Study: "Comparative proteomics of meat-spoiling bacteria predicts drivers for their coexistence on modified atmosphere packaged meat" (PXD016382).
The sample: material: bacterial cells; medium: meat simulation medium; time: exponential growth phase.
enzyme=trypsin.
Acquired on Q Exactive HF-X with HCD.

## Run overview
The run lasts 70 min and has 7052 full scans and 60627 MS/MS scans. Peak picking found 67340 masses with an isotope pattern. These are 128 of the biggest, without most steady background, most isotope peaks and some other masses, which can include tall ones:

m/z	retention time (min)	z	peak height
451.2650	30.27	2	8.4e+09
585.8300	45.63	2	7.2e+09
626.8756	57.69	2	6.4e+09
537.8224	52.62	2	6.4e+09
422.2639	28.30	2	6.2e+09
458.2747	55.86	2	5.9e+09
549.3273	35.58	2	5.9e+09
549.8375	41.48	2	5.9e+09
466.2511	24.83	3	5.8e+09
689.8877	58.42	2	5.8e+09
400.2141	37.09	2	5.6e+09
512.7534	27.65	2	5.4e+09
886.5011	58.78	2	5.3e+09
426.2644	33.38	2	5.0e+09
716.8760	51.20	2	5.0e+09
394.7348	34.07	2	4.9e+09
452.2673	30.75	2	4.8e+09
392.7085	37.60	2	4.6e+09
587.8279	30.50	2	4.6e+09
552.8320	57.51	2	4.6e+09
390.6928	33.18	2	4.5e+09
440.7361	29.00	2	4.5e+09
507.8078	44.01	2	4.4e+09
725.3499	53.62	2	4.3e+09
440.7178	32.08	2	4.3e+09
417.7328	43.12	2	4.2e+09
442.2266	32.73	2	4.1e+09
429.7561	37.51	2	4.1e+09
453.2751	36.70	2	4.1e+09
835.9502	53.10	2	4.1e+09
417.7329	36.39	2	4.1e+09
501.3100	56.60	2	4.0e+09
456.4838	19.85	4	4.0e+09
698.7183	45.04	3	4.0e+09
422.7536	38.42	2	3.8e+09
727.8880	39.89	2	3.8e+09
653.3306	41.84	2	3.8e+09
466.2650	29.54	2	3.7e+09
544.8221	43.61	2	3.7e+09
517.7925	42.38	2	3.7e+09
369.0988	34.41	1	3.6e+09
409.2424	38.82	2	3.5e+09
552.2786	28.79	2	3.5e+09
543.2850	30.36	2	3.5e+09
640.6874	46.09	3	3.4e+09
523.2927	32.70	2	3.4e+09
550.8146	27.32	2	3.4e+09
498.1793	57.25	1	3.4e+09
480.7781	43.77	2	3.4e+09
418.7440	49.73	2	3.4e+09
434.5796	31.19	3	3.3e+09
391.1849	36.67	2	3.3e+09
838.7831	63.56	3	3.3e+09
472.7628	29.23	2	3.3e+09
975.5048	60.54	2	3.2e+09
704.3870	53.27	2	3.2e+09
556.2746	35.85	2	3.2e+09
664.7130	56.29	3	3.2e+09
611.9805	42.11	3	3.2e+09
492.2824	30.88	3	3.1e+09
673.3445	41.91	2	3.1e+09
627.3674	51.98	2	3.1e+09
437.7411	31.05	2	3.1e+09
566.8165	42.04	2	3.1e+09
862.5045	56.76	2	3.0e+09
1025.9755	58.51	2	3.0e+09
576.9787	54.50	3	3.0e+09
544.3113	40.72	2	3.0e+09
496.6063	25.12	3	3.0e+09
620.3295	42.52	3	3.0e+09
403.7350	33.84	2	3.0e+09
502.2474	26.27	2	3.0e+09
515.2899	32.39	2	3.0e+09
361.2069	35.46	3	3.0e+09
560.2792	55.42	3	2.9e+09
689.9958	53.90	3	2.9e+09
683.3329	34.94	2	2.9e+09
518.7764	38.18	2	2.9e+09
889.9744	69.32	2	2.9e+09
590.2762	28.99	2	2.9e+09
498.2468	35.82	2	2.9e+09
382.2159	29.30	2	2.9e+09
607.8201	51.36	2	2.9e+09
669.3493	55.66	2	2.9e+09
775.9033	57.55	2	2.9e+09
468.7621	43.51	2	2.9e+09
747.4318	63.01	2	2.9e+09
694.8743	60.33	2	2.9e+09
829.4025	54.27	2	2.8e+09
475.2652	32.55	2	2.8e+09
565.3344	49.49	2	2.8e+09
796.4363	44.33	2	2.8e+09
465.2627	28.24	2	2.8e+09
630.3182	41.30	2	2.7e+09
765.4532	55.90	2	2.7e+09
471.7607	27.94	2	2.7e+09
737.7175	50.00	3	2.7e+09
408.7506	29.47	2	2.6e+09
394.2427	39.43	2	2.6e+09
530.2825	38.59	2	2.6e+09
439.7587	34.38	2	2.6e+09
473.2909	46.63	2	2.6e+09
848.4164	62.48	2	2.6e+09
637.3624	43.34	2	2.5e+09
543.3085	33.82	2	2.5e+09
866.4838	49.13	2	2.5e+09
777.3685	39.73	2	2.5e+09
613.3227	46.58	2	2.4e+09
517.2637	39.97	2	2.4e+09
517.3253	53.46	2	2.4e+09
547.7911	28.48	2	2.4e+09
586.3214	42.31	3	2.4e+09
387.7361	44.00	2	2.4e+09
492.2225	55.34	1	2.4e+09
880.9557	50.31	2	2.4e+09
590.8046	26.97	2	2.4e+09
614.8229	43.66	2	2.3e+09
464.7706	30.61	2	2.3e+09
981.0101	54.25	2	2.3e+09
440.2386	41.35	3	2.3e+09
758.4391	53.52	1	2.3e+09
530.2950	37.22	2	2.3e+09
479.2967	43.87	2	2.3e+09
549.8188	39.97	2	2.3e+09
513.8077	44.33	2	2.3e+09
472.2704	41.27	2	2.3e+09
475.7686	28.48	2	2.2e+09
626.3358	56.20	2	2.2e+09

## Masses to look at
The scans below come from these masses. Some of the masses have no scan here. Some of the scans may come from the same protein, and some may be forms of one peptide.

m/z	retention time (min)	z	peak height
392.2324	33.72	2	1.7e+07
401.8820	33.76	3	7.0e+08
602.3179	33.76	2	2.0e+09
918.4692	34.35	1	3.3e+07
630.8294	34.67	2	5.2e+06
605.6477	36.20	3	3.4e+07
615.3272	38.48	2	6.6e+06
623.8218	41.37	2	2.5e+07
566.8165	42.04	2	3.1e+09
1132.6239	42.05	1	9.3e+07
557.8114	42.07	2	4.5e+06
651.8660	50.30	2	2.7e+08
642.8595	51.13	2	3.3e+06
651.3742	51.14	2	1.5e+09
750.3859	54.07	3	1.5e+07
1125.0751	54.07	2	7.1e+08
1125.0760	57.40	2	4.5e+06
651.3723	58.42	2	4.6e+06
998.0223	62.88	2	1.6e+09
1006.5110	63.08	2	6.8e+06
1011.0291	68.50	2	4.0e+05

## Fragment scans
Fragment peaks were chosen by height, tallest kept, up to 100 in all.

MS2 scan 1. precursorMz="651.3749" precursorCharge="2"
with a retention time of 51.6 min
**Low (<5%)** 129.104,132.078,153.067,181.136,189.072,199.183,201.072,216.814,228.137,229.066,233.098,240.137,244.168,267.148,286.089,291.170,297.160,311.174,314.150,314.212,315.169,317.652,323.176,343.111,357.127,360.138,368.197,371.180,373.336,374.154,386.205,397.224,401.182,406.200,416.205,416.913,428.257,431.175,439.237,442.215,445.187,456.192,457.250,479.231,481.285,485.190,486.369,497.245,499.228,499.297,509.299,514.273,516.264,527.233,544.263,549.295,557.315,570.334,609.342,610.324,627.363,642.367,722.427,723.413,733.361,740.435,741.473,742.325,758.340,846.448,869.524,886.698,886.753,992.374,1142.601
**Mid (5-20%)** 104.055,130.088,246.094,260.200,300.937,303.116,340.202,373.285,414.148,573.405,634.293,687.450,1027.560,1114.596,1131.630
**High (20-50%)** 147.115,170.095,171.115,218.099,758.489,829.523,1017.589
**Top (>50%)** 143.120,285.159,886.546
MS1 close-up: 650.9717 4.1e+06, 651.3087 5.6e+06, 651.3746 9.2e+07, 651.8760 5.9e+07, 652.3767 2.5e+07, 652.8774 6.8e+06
Peak assignments:
ion	m/z
y(1) +K	147.115
y(2) +I	260.200
y(3) +L	373.285
y(4) +I	486.369
y(5) +S	573.405
y(6) +N	687.450
y(7) +A	758.489
y(8) +A	829.523
y(9) +G	886.546
y(10) +M	1017.589
y(10)++	509.299
y(11) +N	1131.630
b(2) +GI	171.115
b(3) +N	285.159
b(4) +M	416.205
b(6) +GA	544.263
y(1)-H2O	129.104
y(1)-NH3	130.088
y(9)-NH3	869.524
y(11)-NH3	1114.596
y(11)-H2O++	557.315
b(3)-H2O	267.148
b(5)-NH3	456.192
b(6)-NH3	527.233
a(2)	143.120
a(6)	516.264
precursor-H2O++	642.367
MG internal	189.072
NM-CO internal	218.099
IN internal	228.137
NM internal	246.094
NSI-H2O internal	297.160
NMG internal	303.116
GAAN internal	314.150
SIL internal	314.212
NSI internal	315.169
NMGA internal	374.154
ANSI internal	386.205
NSIL internal	428.257
M immonium	104.055
Proposed peptide: GINMGAANSILIK
How sure: 99%
Source protein: Enolase (eno, A0AB35G0D6)

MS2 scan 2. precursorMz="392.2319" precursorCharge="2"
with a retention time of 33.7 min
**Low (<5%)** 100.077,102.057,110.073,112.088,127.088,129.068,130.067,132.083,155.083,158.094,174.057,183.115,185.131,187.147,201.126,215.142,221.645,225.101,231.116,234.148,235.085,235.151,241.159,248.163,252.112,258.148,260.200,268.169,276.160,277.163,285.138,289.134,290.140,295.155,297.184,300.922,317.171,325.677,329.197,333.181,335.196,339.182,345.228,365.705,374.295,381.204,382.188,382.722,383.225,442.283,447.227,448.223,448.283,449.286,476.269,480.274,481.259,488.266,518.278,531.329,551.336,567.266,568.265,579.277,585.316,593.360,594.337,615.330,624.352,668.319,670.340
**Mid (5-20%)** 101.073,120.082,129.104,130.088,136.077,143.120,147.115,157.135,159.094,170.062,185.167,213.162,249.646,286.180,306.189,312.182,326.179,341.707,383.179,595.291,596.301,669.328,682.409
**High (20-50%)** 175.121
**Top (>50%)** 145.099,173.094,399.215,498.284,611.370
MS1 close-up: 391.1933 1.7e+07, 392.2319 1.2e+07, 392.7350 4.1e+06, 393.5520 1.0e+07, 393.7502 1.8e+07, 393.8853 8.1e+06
Peak assignments:
ion	m/z
y(1) +R	175.121
y(2) +H	312.182
y(3) +S	399.215
y(4) +V	498.284
y(4)++	249.646
y(5) +I	611.370
y(5)++	306.189
y(6) +A	682.409
y(6)++	341.707
b(2) +TA	173.094
b(3) +I	286.180
y(1)-NH3	158.094
y(2)-NH3	295.155
y(3)-H2O	381.204
y(3)-NH3	382.188
y(4)-H2O	480.274
y(4)-NH3	481.259
y(5)-H2O	593.360
y(5)-H2O++	297.184
b(2)-H2O	155.083
b(3)-H2O	268.169
a(2)	145.099
precursor-H2O++	383.225
AI-CO internal	157.135
AI internal	185.131
IV-CO internal	185.167
IV internal	213.162
SH internal	225.101
H immonium	110.073
R-NH3 immonium	112.088
Proposed peptide: TAIVSHR
How sure: 99%
Source protein: Enolase (eno, A0AB35G0D6)

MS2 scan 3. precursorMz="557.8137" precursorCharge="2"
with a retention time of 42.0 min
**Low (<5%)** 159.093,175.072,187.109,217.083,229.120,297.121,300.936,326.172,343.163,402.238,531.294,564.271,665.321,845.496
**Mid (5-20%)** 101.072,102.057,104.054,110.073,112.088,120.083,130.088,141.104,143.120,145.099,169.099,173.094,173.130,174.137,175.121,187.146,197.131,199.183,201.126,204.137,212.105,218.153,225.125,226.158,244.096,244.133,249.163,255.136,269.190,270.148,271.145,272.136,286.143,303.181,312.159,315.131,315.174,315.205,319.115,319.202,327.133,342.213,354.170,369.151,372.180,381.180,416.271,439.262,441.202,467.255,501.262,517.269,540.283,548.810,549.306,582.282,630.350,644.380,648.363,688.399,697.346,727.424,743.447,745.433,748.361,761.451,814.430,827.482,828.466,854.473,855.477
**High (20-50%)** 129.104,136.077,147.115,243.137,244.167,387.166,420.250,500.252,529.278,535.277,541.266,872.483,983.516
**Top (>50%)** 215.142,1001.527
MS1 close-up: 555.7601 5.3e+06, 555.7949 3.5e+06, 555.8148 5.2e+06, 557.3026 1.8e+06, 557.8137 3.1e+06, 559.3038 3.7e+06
Peak assignments:
ion	m/z
y(1) +K	147.115
y(2) +A	218.153
y(3) +T	319.202
y(4) +T	420.250
y(5) +D	535.277
y(6) +L	648.363
y(7) +L	761.451
y(8) +E[Dehydrated]	872.483
y(9) +E	1001.527
y(9)++	501.262
b(2) +IE	243.137
b(3) +E[Dehydrated]	354.170
b(4) +L	467.255
y(1)-H2O	129.104
y(1)-NH3	130.088
y(2)-NH3	201.126
y(4)-H2O	402.238
y(5)-H2O	517.269
y(6)-H2O	630.350
y(8)-H2O	854.473
y(9)-H2O	983.516
b(2)-H2O	225.125
a(2)	215.142
a(3)	326.172
a(4)	439.262
precursor-H2O++	548.810
TA-CO internal	145.099
TA internal	173.094
DT internal	217.083
LD internal	229.120
E immonium	102.057
y(8)-H2O isotope	855.477
Proposed peptide: IEE[Dehydrated]LLDTTAK
How sure: 90%
Source protein: Enolase (eno, A0AB35G0D6)

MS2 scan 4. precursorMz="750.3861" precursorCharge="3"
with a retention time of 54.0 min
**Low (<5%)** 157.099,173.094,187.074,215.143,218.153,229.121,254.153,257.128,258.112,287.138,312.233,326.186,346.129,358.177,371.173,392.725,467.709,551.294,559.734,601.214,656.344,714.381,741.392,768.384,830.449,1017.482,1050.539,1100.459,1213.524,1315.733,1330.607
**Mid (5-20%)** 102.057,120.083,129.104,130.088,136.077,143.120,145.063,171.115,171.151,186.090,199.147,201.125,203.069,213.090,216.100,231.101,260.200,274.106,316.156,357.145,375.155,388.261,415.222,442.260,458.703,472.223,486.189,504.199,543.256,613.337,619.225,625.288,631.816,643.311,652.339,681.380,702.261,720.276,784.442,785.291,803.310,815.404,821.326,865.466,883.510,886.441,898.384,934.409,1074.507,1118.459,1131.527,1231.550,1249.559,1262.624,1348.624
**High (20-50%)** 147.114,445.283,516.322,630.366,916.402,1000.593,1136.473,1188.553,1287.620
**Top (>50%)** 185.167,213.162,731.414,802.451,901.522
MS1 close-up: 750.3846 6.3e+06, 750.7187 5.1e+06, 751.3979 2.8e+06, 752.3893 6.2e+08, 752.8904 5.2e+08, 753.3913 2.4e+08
Peak assignments:
ion	m/z
y(1) +K	147.114
y(2) +I	260.200
y(3) +Q	388.261
y(4) +G	445.283
y(5) +A	516.322
y(6) +N	630.366
y(7) +T	731.414
y(8) +A	802.451
y(9) +V	901.522
y(10) +V	1000.593
y(13) +SDL	1315.733
b(2) +SG	145.063
b(3) +E	274.106
b(4) +T	375.155
b(5) +E	504.199
b(6) +D	619.225
b(7) +T	720.276
b(8) +T	821.326
b(9) +I	934.409
b(11) +SD	1136.473
b(12) +L	1249.559
b(13) +V	1348.624
y(1)-H2O	129.104
y(1)-NH3	130.088
y(6)-NH3	613.337
y(7)-NH3	714.381
y(8)-H2O	784.442
y(8)-H2O++	392.725
y(9)-H2O	883.510
y(9)-H2O++	442.260
b(4)-H2O	357.145
b(5)-H2O	486.189
b(6)-H2O	601.214
b(7)-H2O	702.261
b(8)-H2O	803.310
b(9)-H2O	916.402
b(11)-H2O	1118.459
b(12)-H2O	1231.550
b(13)-H2O	1330.607
VA-CO internal	143.120
VA internal	171.115
VV-CO internal	171.151
AT internal	173.094
LV-CO internal	185.167
NA internal	186.090
GE internal	187.074
VV internal	199.147
IS internal	201.125
SD internal	203.069
ET-H2O internal	213.090
LV internal	213.162
TI internal	215.143
TN internal	216.100
DL internal	229.121
ET internal	231.101
AGQ internal	257.128
ATN internal	287.138
LVV internal	312.233
ISD internal	316.156
TED internal	346.129
ATNA internal	358.177
NAGQ internal	371.173
SDLV internal	415.222
E immonium	102.057
Proposed peptide: SGETEDTTISDLVVATNAGQIK
How sure: 99%
Source protein: Enolase (eno, A0AB35G0D6)

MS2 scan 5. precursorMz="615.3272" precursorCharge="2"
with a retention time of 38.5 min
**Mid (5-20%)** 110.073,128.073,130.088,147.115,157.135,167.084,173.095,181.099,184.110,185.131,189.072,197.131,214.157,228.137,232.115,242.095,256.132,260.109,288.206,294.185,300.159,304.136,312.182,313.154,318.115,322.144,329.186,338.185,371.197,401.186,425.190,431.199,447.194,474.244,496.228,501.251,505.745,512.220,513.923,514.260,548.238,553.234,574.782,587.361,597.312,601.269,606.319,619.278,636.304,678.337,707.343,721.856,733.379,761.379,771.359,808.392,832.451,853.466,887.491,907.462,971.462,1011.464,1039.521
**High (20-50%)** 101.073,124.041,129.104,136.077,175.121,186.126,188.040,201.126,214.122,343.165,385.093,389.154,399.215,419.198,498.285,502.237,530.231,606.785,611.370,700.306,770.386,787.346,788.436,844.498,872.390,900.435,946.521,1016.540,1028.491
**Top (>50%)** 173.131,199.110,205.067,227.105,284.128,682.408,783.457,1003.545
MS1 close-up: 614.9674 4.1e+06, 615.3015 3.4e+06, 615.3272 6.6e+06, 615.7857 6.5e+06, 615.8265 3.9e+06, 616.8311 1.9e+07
Against scan 2, the neutral mass is about 446.19 Da heavier. Recurring here: scan 2's y(1), y(2), y(3), y(4), y(5) and y(6). Moved by the same mass: scan 2's b(2) to 619.278 (b(6) here).
Peak assignments:
ion	m/z
y(1) +R	175.121
y(2) +H	312.182
y(3) +S	399.215
y(4) +V	498.285
y(5) +I	611.370
y(6) +A	682.408
y(7) +T	783.457
y(8) +Y	946.521
y(9) +G	1003.545
b(2) +[Delta:H(2)C(2)]-EA	227.105
b(3) +G	284.128
b(4) +Y	447.194
b(5) +T	548.238
b(6) +A	619.278
b(5)-H2O	530.231
b(6)-H2O	601.269
a(1)	128.073
a(2)	199.110
a(3)	256.132
a(4)	419.198
precursor-H2O++	606.319
GYT internal	322.144
H immonium	110.073
Y immonium	136.077
Proposed peptide: [Delta:H(2)C(2)]-EAGYTAIVSHR
How sure: 90%
Source protein: Enolase (eno, A0AB35G0D6)

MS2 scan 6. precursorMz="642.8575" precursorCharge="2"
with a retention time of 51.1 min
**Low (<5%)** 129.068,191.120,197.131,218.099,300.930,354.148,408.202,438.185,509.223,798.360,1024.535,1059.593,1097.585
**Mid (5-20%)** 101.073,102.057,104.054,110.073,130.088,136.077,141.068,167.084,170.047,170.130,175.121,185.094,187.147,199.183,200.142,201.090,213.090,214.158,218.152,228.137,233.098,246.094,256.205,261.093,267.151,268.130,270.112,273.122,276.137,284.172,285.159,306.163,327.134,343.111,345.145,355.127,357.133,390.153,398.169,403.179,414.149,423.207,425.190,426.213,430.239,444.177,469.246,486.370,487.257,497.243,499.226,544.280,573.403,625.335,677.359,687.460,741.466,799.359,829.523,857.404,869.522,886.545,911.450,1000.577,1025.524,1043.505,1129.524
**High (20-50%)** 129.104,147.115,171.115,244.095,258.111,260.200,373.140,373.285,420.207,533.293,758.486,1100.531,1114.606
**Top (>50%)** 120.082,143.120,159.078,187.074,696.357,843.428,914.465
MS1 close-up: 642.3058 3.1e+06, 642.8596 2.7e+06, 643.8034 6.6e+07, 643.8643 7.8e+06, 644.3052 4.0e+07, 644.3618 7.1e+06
Peak assignments: -
Proposed peptide: none found

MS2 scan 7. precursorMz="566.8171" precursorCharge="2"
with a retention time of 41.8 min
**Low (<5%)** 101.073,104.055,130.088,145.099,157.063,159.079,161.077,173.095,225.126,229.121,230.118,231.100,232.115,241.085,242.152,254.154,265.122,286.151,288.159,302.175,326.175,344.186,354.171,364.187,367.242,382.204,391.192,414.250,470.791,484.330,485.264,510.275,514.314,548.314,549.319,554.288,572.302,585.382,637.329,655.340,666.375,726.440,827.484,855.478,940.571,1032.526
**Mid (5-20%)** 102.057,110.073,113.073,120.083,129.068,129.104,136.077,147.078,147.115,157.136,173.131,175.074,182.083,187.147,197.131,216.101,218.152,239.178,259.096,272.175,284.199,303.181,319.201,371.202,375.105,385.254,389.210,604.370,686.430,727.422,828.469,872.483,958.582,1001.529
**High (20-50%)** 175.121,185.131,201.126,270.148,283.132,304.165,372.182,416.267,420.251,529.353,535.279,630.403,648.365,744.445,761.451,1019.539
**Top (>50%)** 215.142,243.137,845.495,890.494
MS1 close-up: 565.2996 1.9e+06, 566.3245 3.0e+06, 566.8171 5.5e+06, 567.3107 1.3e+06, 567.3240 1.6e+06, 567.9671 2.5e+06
Against scan 3, this peptide measures about 18.01 Da heavier. The peaks in common include scan 3's b(2), y(1), y(2), y(3), y(4), y(5), y(6) and y(7). Moved by the same mass, divided by the ion's charge: that scan's b(3) to 372.182, b(4) to 485.264, y(8) to 890.494, y(9) to 1019.539, y(9)++ to 510.275.
Peak assignments:
ion	m/z
y(1) +K	147.115
y(2) +A	218.152
y(3) +T	319.201
y(4) +T	420.251
y(5) +D	535.279
y(6) +L	648.365
y(7) +L	761.451
y(8) +E	890.494
y(9) +E	1019.539
y(9)++	510.275
b(2) +IE	243.137
b(3) +E	372.182
b(4) +L	485.264
y(1)-H2O	129.104
y(1)-NH3	130.088
y(2)-NH3	201.126
y(3)-NH3	302.175
y(8)-H2O	872.483
y(9)-H2O	1001.529
b(2)-H2O	225.126
b(3)-H2O	354.171
a(2)	215.142
a(3)	344.186
TA-CO internal	145.099
TA internal	173.095
LD internal	229.121
EE-CO internal	231.100
EE-H2O internal	241.085
EE internal	259.096
E immonium	102.057
Proposed peptide: IEELLDTTAK
How sure: 99%
Source protein: Enolase (eno, A0AB35G0D6)
Probably mixed in: SSLTNTLIQR, 2+, precursor 566.83. Ions: b(2) 175.074, y(1) 175.121, b(3) 288.159, y(2) 303.181, b(4) 389.210, y(3) 416.267, y(4) 529.353, y(5) 630.403, y(6) 744.445, y(7) 845.495, y(8) 958.582

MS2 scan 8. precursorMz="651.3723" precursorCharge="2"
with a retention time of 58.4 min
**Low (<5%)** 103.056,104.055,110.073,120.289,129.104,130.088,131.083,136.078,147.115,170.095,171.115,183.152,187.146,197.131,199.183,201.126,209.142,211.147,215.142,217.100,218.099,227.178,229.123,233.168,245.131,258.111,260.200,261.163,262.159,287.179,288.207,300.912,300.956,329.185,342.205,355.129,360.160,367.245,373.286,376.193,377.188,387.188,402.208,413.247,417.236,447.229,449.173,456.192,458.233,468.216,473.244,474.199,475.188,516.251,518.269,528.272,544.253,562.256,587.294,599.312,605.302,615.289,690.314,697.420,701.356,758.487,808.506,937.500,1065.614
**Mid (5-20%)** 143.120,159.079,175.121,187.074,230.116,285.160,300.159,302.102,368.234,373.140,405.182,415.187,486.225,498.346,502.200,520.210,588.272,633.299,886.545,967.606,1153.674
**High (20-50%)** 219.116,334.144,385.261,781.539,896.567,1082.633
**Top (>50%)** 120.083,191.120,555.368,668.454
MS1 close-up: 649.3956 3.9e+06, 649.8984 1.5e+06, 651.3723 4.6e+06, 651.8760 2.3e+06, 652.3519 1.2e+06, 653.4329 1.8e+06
Peak assignments:
ion	m/z
y(1) +R	175.121
y(2) +I	288.207
y(3) +P	385.261
y(4) +L	498.346
y(5) +G	555.368
y(6) +I	668.454
y(7) +L	781.539
y(8) +D	896.567
y(9) +A	967.606
y(10) +D	1082.633
y(11) +A	1153.674
b(2) +FA	219.116
b(3) +D	334.144
b(4) +A	405.182
b(5) +D	520.210
b(6) +L	633.299
y(3)-NH3	368.234
y(10)-NH3	1065.614
b(5)-H2O	502.200
b(6)-H2O	615.289
a(2)	191.120
a(4)	377.188
a(6)	605.302
IG-CO internal	143.120
AD-CO internal	159.079
IG internal	171.115
LP-CO internal	183.152
AD internal	187.074
LI-CO internal	199.183
DL-CO internal	201.126
LP internal	211.147
LI internal	227.178
DL internal	229.123
ADA internal	258.111
ADL internal	300.159
DAD internal	302.102
DLI internal	342.205
ADAD internal	373.140
ADLI internal	413.247
DADL internal	415.187
F immonium	120.083
Proposed peptide: FADADLIGLPIR via the M+1 peak
How sure: 90%
Source protein: Proline--tRNA ligase (proS, A0AB35G0Z0)

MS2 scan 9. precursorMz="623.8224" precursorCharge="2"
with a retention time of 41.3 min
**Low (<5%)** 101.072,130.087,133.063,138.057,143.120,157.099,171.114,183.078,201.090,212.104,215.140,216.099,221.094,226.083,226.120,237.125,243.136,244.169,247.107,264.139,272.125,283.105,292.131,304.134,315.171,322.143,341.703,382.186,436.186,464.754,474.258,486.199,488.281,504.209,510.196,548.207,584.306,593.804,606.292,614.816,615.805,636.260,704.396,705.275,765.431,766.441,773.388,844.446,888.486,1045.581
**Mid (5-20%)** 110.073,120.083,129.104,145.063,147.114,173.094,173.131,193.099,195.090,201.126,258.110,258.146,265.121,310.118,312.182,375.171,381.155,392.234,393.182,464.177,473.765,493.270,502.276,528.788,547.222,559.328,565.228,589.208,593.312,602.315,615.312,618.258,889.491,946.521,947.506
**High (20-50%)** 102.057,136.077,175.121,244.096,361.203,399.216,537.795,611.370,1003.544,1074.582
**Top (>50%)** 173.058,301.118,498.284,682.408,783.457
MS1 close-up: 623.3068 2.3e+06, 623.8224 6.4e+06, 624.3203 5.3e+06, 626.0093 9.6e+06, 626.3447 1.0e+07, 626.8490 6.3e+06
Relative to scan 5, the neutral mass is about 16.99 Da heavier. Recurring here: scan 5's y(2), y(3), y(4), y(5), y(6), y(7), y(8) and y(9). Moved by the same mass: that scan's b(2) to 244.096, b(3) to 301.118, b(5) to 565.228.
Peak assignments:
ion	m/z
y(1) +R	175.121
y(2) +H	312.182
y(3) +S	399.216
y(4) +V	498.284
y(5) +I	611.370
y(6) +A	682.408
y(6)++	341.703
y(7) +T	783.457
y(7)++	392.234
y(8) +Y	946.521
y(8)++	473.765
y(9) +G	1003.544
y(9)++	502.276
y(10) +A	1074.582
y(10)++	537.795
b(1) +[Carbamyl]-E	173.058
b(2) +A	244.096
b(3) +G	301.118
b(5) +YT	565.228
y(3)-NH3	382.186
y(8)-H2O++	464.754
y(9)-H2O++	493.270
y(10)-H2O++	528.788
b(2)-H2O	226.083
b(3)-H2O	283.105
b(5)-H2O	547.222
b(6)-H2O	618.258
a(1)	145.063
a(2)	216.099
precursor-H2O++	614.816
precursor-NH3++	615.312
TA internal	173.094
GY-CO internal	193.099
GY internal	221.094
YT-CO internal	237.125
YT internal	265.121
AGY internal	292.131
GYT-H2O internal	304.134
GYT internal	322.143
AGYT internal	393.182
E immonium	102.057
H immonium	110.073
Y immonium	136.077
Proposed peptide: [Carbamyl]-EAGYTAIVSHR
How sure: 90%
Source protein: Enolase (eno, A0AB35G0D6)

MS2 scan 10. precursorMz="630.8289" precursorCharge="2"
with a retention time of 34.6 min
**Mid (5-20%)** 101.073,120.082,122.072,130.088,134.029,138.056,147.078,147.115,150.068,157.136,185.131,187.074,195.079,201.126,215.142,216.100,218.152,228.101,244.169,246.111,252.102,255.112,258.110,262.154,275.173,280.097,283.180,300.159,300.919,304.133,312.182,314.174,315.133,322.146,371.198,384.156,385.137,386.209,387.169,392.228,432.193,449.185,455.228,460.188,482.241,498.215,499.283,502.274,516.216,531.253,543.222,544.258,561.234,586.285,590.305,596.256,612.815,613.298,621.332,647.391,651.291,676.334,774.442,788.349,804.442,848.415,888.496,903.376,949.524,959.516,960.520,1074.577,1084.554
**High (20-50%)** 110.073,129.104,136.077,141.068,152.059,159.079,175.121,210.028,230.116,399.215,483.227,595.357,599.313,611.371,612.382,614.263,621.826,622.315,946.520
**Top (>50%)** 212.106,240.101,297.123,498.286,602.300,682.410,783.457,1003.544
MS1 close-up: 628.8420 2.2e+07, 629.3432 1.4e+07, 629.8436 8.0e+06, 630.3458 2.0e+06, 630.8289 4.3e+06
Peak assignments:
ion	m/z
y(1) +R	175.121
y(2) +H	312.182
y(3) +S	399.215
y(4) +V	498.286
y(5) +I	611.371
y(6) +A	682.410
y(7) +T	783.457
y(7)++	392.228
y(8) +Y	946.520
y(9) +G	1003.544
y(9)++	502.274
y(10) +A	1074.577
b(1) +[Carbamidomethyl]-E	187.074
b(2) +A	258.110
b(3) +G	315.133
b(2)-H2O	240.101
b(3)-H2O	297.123
b(4)-H2O	460.188
b(5)-H2O	561.234
a(1)	159.079
a(2)	230.116
precursor-H2O++	621.826
precursor-NH3++	622.315
AI-CO internal	157.136
AI internal	185.131
GYT-H2O internal	304.133
GYT internal	322.146
H immonium	110.073
Y immonium	136.077
Proposed peptide: [Carbamidomethyl]-EAGYTAIVSHR
How sure: 45%
Not ruled out: E[Carbamidomethyl]AGYTAIVSHR, 40%; none of these, 15%
Source protein: Enolase (eno, A0AB35G0D6)

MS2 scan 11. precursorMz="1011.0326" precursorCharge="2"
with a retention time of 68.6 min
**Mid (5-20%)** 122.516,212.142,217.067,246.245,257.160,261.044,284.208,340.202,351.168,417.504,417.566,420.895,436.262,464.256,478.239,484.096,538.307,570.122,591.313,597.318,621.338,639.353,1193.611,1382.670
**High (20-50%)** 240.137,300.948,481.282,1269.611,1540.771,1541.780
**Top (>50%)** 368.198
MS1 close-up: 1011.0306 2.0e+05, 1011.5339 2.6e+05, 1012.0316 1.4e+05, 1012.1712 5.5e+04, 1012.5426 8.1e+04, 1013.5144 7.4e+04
Peak assignments:
ion	m/z
y(4)	478.239
y(5) +I	591.313
y(11)	1269.611
y(14) +GTL	1540.771
b(2) +[Delta:H(2)C(2)]-VN	240.137
b(3) +Q	368.198
b(4) +I	481.282
b(5) +G	538.307
b(6) +T	639.353
b(3)-NH3	351.168
b(4)-NH3	464.256
b(6)-H2O	621.338
a(2)	212.142
a(3)	340.202
y(14) isotope	1541.780
Proposed peptide: [Delta:H(2)C(2)]-VNQIGTLTETFEAIEMAK
How sure: 35%
Not ruled out: none of these, 65%
Source protein: Enolase (eno, A0AB35G0D6), if the peptide is right

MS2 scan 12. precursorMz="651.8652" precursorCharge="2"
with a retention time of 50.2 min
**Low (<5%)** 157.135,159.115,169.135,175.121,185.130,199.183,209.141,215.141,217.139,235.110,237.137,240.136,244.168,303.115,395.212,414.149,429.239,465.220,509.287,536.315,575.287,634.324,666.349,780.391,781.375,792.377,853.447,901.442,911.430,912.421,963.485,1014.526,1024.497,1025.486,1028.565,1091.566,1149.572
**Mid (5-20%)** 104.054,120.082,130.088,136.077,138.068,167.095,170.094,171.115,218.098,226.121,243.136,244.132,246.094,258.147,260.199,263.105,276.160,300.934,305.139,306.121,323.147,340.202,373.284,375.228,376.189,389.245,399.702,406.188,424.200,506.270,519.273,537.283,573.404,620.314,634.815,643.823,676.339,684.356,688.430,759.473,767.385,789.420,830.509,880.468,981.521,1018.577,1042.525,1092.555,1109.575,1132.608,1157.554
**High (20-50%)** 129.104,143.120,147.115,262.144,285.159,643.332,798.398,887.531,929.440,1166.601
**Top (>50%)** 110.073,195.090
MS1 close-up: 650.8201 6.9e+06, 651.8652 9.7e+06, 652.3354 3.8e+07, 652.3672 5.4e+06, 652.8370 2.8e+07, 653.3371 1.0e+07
Relative to scan 1, this peptide measures about 0.98 Da heavier. Recurring here: that scan's b(2), b(3), y(1), y(2), y(3) and y(5). Moved by the same mass: scan 1's y(6) to 688.430, y(7) to 759.473, y(8) to 830.509, y(9) to 887.531, y(10) to 1018.577.
Peak assignments:
ion	m/z
y(1) +K	147.115
y(2) +I	260.199
y(3) +L	373.284
y(5) +SI	573.404
y(6) +N[Deamidated]	688.430
y(7) +A	759.473
y(8) +A	830.509
y(9) +G	887.531
y(10) +M	1018.577
y(11) +N	1132.608
b(2) +GI	171.115
b(3) +N	285.159
y(1)-H2O	129.104
y(1)-NH3	130.088
a(2)	143.120
NMG internal	303.115
N[Deamidated]SIL internal	429.239
M immonium	104.054
Proposed peptide: GINMGAAN[Deamidated]SILIK
How sure: 99%
Source protein: Enolase (eno, A0AB35G0D6)

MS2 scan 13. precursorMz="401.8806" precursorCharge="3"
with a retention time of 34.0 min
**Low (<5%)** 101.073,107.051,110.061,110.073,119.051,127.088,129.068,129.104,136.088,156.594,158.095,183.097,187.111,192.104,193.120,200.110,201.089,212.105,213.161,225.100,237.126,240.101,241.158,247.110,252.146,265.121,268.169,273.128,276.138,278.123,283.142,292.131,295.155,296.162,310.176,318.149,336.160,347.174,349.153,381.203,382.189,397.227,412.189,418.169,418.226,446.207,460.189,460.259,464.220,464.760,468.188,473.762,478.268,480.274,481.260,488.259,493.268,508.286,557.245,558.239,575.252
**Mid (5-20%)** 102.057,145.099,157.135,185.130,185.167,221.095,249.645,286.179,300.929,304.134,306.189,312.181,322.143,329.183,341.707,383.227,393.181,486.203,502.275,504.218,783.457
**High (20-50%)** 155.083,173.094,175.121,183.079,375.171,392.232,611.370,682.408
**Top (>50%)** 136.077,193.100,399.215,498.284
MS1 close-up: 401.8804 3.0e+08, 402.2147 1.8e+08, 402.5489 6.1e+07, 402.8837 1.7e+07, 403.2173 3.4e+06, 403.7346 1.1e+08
Compared with scan 5, this peptide measures about 26.02 Da lighter. Shared peaks include scan 5's y(1), y(2), y(3), y(4), y(5), y(6) and y(7). Moved by the same mass: that scan's b(2) to 201.089.
Peak assignments:
ion	m/z
y(1) +R	175.121
y(2) +H	312.181
y(2)++	156.594
y(3) +S	399.215
y(3)++	200.110
y(4) +V	498.284
y(4)++	249.645
y(5) +I	611.370
y(5)++	306.189
y(6) +A	682.408
y(6)++	341.707
y(7) +T	783.457
y(7)++	392.232
y(8)++ +Y	473.762
y(9)++ +G	502.275
b(2) +EA	201.089
y(1)-NH3	158.095
y(2)-NH3	295.155
y(3)-H2O	381.203
y(3)-NH3	382.189
y(4)-H2O	480.274
y(4)-NH3	481.260
y(7)-H2O++	383.227
y(8)-H2O++	464.760
y(9)-H2O++	493.268
b(2)-H2O	183.079
b(3)-H2O	240.101
b(5)-H2O	504.218
b(6)-H2O	575.252
a(1)	102.057
a(2)	173.094
AG-CO internal	101.073
AG internal	129.068
AI-CO internal	157.135
AI internal	185.130
IV-CO internal	185.167
VS internal	187.111
GY-CO internal	193.100
IV internal	213.161
GY internal	221.095
SH internal	225.100
YT-CO internal	237.126
YT-H2O internal	247.110
YT internal	265.121
TAI-H2O internal	268.169
TAI internal	286.179
AGY internal	292.131
GYT-H2O internal	304.134
YTA-H2O internal	318.149
GYT internal	322.143
YTA internal	336.160
AGYT internal	393.181
H immonium	110.073
Y immonium	136.077
Proposed peptide: EAGYTAIVSHR
How sure: 99%
Source protein: Enolase (eno, A0AB35G0D6)

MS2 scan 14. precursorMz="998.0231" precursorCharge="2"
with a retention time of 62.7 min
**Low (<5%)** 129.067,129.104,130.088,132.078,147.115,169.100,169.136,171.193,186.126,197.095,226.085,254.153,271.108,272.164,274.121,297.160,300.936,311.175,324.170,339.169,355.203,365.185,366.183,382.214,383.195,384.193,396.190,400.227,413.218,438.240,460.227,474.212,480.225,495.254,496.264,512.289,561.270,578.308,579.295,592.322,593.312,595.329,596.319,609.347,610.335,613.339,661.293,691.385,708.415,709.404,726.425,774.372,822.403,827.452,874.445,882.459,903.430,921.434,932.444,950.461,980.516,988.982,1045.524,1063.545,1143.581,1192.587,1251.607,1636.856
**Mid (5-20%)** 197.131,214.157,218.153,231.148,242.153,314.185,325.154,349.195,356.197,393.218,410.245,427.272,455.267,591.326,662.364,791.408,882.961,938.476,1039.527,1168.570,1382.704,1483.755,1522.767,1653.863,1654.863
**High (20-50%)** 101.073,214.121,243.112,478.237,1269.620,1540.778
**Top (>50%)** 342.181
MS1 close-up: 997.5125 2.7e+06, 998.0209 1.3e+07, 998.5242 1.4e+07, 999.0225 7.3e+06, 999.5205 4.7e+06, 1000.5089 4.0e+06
Peak assignments:
ion	m/z
y(1) +K	147.115
y(2) +A	218.153
y(3) +M	349.195
y(4) +E	478.237
y(5) +I	591.326
y(6) +A	662.364
y(7) +E	791.408
y(8) +F	938.476
y(9) +T	1039.527
y(10) +E	1168.570
y(11) +T	1269.620
y(12) +L	1382.704
y(13) +T	1483.755
y(14) +G	1540.778
y(15) +I	1653.863
b(2) +VN	214.121
b(3) +Q	342.181
b(4) +I	455.267
b(5) +G	512.289
b(6) +T	613.339
b(7) +L	726.425
y(1)-H2O	129.104
y(1)-NH3	130.088
y(4)-H2O	460.227
y(11)-H2O	1251.607
y(14)-H2O	1522.767
y(16)-H2O++	882.459
b(2)-NH3	197.095
b(3)-H2O	324.170
b(3)-NH3	325.154
b(4)-NH3	438.240
b(6)-H2O	595.329
b(7)-H2O	708.415
b(7)-NH3	709.404
a(2)	186.126
a(3)	314.185
a(4)	427.272
QI-CO internal	214.157
QI internal	242.153
NQ internal	243.112
IGT-H2O internal	254.153
IGT internal	272.164
NQI internal	356.197
QIGT internal	400.227
NQIG internal	413.218
Q immonium	101.073
y(16)-H2O++ isotope	882.961
y(15) isotope	1654.863
Proposed peptide: VNQIGTLTETFEAIEMAK
How sure: 99%
Source protein: Enolase (eno, A0AB35G0D6)

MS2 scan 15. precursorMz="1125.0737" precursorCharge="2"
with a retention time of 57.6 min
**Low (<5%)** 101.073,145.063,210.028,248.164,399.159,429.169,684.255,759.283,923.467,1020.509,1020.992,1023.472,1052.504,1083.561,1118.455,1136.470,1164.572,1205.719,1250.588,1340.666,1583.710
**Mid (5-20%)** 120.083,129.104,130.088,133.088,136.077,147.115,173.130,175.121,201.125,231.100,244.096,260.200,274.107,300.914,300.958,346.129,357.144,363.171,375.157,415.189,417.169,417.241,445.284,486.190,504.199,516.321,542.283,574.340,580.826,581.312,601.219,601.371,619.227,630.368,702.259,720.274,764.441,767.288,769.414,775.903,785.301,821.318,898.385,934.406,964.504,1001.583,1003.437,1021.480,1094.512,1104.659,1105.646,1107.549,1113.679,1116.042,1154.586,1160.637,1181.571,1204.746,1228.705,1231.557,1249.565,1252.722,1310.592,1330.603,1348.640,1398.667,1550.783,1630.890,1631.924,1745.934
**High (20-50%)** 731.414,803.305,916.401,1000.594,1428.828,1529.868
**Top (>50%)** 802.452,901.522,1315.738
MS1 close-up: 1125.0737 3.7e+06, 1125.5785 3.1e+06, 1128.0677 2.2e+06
Same neutral mass as scan 4, in a different charge state, but 4 min later. Recurring here: scan 4's y(4), y(5), y(6), y(7), y(8), y(9), y(10) and y(13).
Peak assignments:
ion	m/z
y(1) +K	147.115
y(2) +I	260.200
y(4) +GQ	445.284
y(5) +A	516.321
y(6) +N	630.368
y(7) +T	731.414
y(8) +A	802.452
y(9) +V	901.522
y(10) +V	1000.594
y(11) +L	1113.679
y(12) +D	1228.705
y(13) +S	1315.738
y(14) +I	1428.828
y(15) +T	1529.868
y(17) +DT	1745.934
b(2) +SG	145.063
b(3) +E	274.107
b(4) +T	375.157
b(5) +E	504.199
b(6) +D	619.227
b(7) +T	720.274
b(8) +T	821.318
b(9) +I	934.406
b(11) +SD	1136.470
b(12) +L	1249.565
b(13) +V	1348.640
y(1)-H2O	129.104
y(1)-NH3	130.088
b(4)-H2O	357.144
b(5)-H2O	486.190
b(6)-H2O	601.219
b(7)-H2O	702.259
b(8)-H2O	803.305
b(9)-H2O	916.401
b(10)-H2O	1003.437
b(11)-H2O	1118.455
b(12)-H2O	1231.557
b(13)-H2O	1330.603
IS-CO internal	173.130
IS internal	201.125
ET internal	231.100
TED internal	346.129
GETE internal	417.169
Q immonium	101.073
Proposed peptide: SGETEDTTISDLVVATNAGQIK
How sure: 99%
Source protein: Enolase (eno, A0AB35G0D6)

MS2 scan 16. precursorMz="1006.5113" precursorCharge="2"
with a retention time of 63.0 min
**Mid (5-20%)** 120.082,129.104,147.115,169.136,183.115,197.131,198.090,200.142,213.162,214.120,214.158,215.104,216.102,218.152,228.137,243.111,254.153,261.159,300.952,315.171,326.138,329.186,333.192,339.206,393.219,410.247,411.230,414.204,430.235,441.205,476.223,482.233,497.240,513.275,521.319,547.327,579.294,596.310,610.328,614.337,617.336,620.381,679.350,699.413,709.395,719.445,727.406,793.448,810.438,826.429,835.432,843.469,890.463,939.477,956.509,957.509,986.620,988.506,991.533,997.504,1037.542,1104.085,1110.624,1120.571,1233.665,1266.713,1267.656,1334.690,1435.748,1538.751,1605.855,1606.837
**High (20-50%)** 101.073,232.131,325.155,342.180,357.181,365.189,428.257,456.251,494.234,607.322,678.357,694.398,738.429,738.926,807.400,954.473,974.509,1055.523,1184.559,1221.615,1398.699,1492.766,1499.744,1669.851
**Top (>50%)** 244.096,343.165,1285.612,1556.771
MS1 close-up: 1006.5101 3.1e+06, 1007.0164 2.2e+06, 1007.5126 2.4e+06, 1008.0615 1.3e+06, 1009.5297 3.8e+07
Peak assignments:
ion	m/z
y(1) +K	147.115
y(2) +A	218.152
y(3) +M[Oxidation]	365.189
y(4) +E	494.234
y(5) +I	607.322
y(6) +A	678.357
y(7) +E	807.400
y(8) +F	954.473
y(9) +T	1055.523
y(10) +E	1184.559
y(11) +T	1285.612
y(12) +L	1398.699
y(13) +T	1499.744
y(14) +G	1556.771
y(15) +I	1669.851
y(15)++	835.432
b(2) +VN[Deamidated]	215.104
b(3) +Q	343.165
b(4) +I	456.251
b(5) +G	513.275
b(7) +TL	727.406
b(9) +TE	957.509
y(1)-H2O	129.104
y(2)-H2O	200.142
y(4)-CH4SO	430.235
y(4)-H2O	476.223
y(10)-CH4SO	1120.571
y(11)-CH4SO	1221.615
y(13)-CH4SO	1435.748
y(14)-CH4SO	1492.766
y(14)-H2O	1538.751
y(15)-CH4SO	1605.855
y(15)-H2O++	826.429
y(16)-H2O++	890.463
b(3)-H2O	325.155
b(3)-NH3	326.138
b(6)-H2O	596.310
b(7)-H2O	709.395
b(8)-H2O	810.438
a(3)	315.171
a(4)	428.257
a(7)	699.413
precursor-CH4SO++	974.509
precursor-H2O++	997.504
N[Deamidated]Q-CO internal	216.102
N[Deamidated]Q internal	244.096
N[Deamidated]QI internal	357.181
N[Deamidated]QIG internal	414.204
Q immonium	101.073
F immonium	120.082
Proposed peptide: VN[Deamidated]QIGTLTETFEAIEM[Oxidation]AK
How sure: 95%
Source protein: Enolase (eno, A0AB35G0D6)

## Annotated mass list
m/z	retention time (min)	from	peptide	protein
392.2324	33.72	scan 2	TAIVSHR	eno
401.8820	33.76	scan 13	EAGYTAIVSHR	eno
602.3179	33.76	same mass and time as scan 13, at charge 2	EAGYTAIVSHR	eno
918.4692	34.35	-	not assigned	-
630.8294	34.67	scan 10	[Carbamidomethyl]-EAGYTAIVSHR (site uncertain)	eno
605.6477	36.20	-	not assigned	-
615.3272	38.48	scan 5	[Delta:H(2)C(2)]-EAGYTAIVSHR	eno
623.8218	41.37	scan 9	[Carbamyl]-EAGYTAIVSHR	eno
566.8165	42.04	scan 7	IEELLDTTAK	eno
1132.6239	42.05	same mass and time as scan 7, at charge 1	IEELLDTTAK	eno
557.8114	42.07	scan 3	IEE[Dehydrated]LLDTTAK	eno
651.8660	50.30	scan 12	GINMGAAN[Deamidated]SILIK	eno
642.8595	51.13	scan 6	not assigned	-
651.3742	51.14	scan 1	GINMGAANSILIK	eno
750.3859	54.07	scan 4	SGETEDTTISDLVVATNAGQIK	eno
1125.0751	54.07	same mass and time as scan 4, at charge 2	SGETEDTTISDLVVATNAGQIK	eno
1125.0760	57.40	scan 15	SGETEDTTISDLVVATNAGQIK	eno
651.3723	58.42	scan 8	FADADLIGLPIR via the M+1 peak	proS
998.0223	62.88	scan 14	VNQIGTLTETFEAIEMAK	eno
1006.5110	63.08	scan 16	VN[Deamidated]QIGTLTETFEAIEM[Oxidation]AK	eno
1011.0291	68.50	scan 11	[Delta:H(2)C(2)]-VNQIGTLTETFEAIEMAK (only a guess)	eno, if the peptide is right

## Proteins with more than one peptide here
- Scans 1, 2, 3, 4, 5, 7, 9, 10, 12, 13, 14, 15 and 16: 6 peptides of Enolase (eno, A0AB35G0D6). These scans cover residues 329-392 and 411-420 of its 441 residues. Scan 11 may belong here too.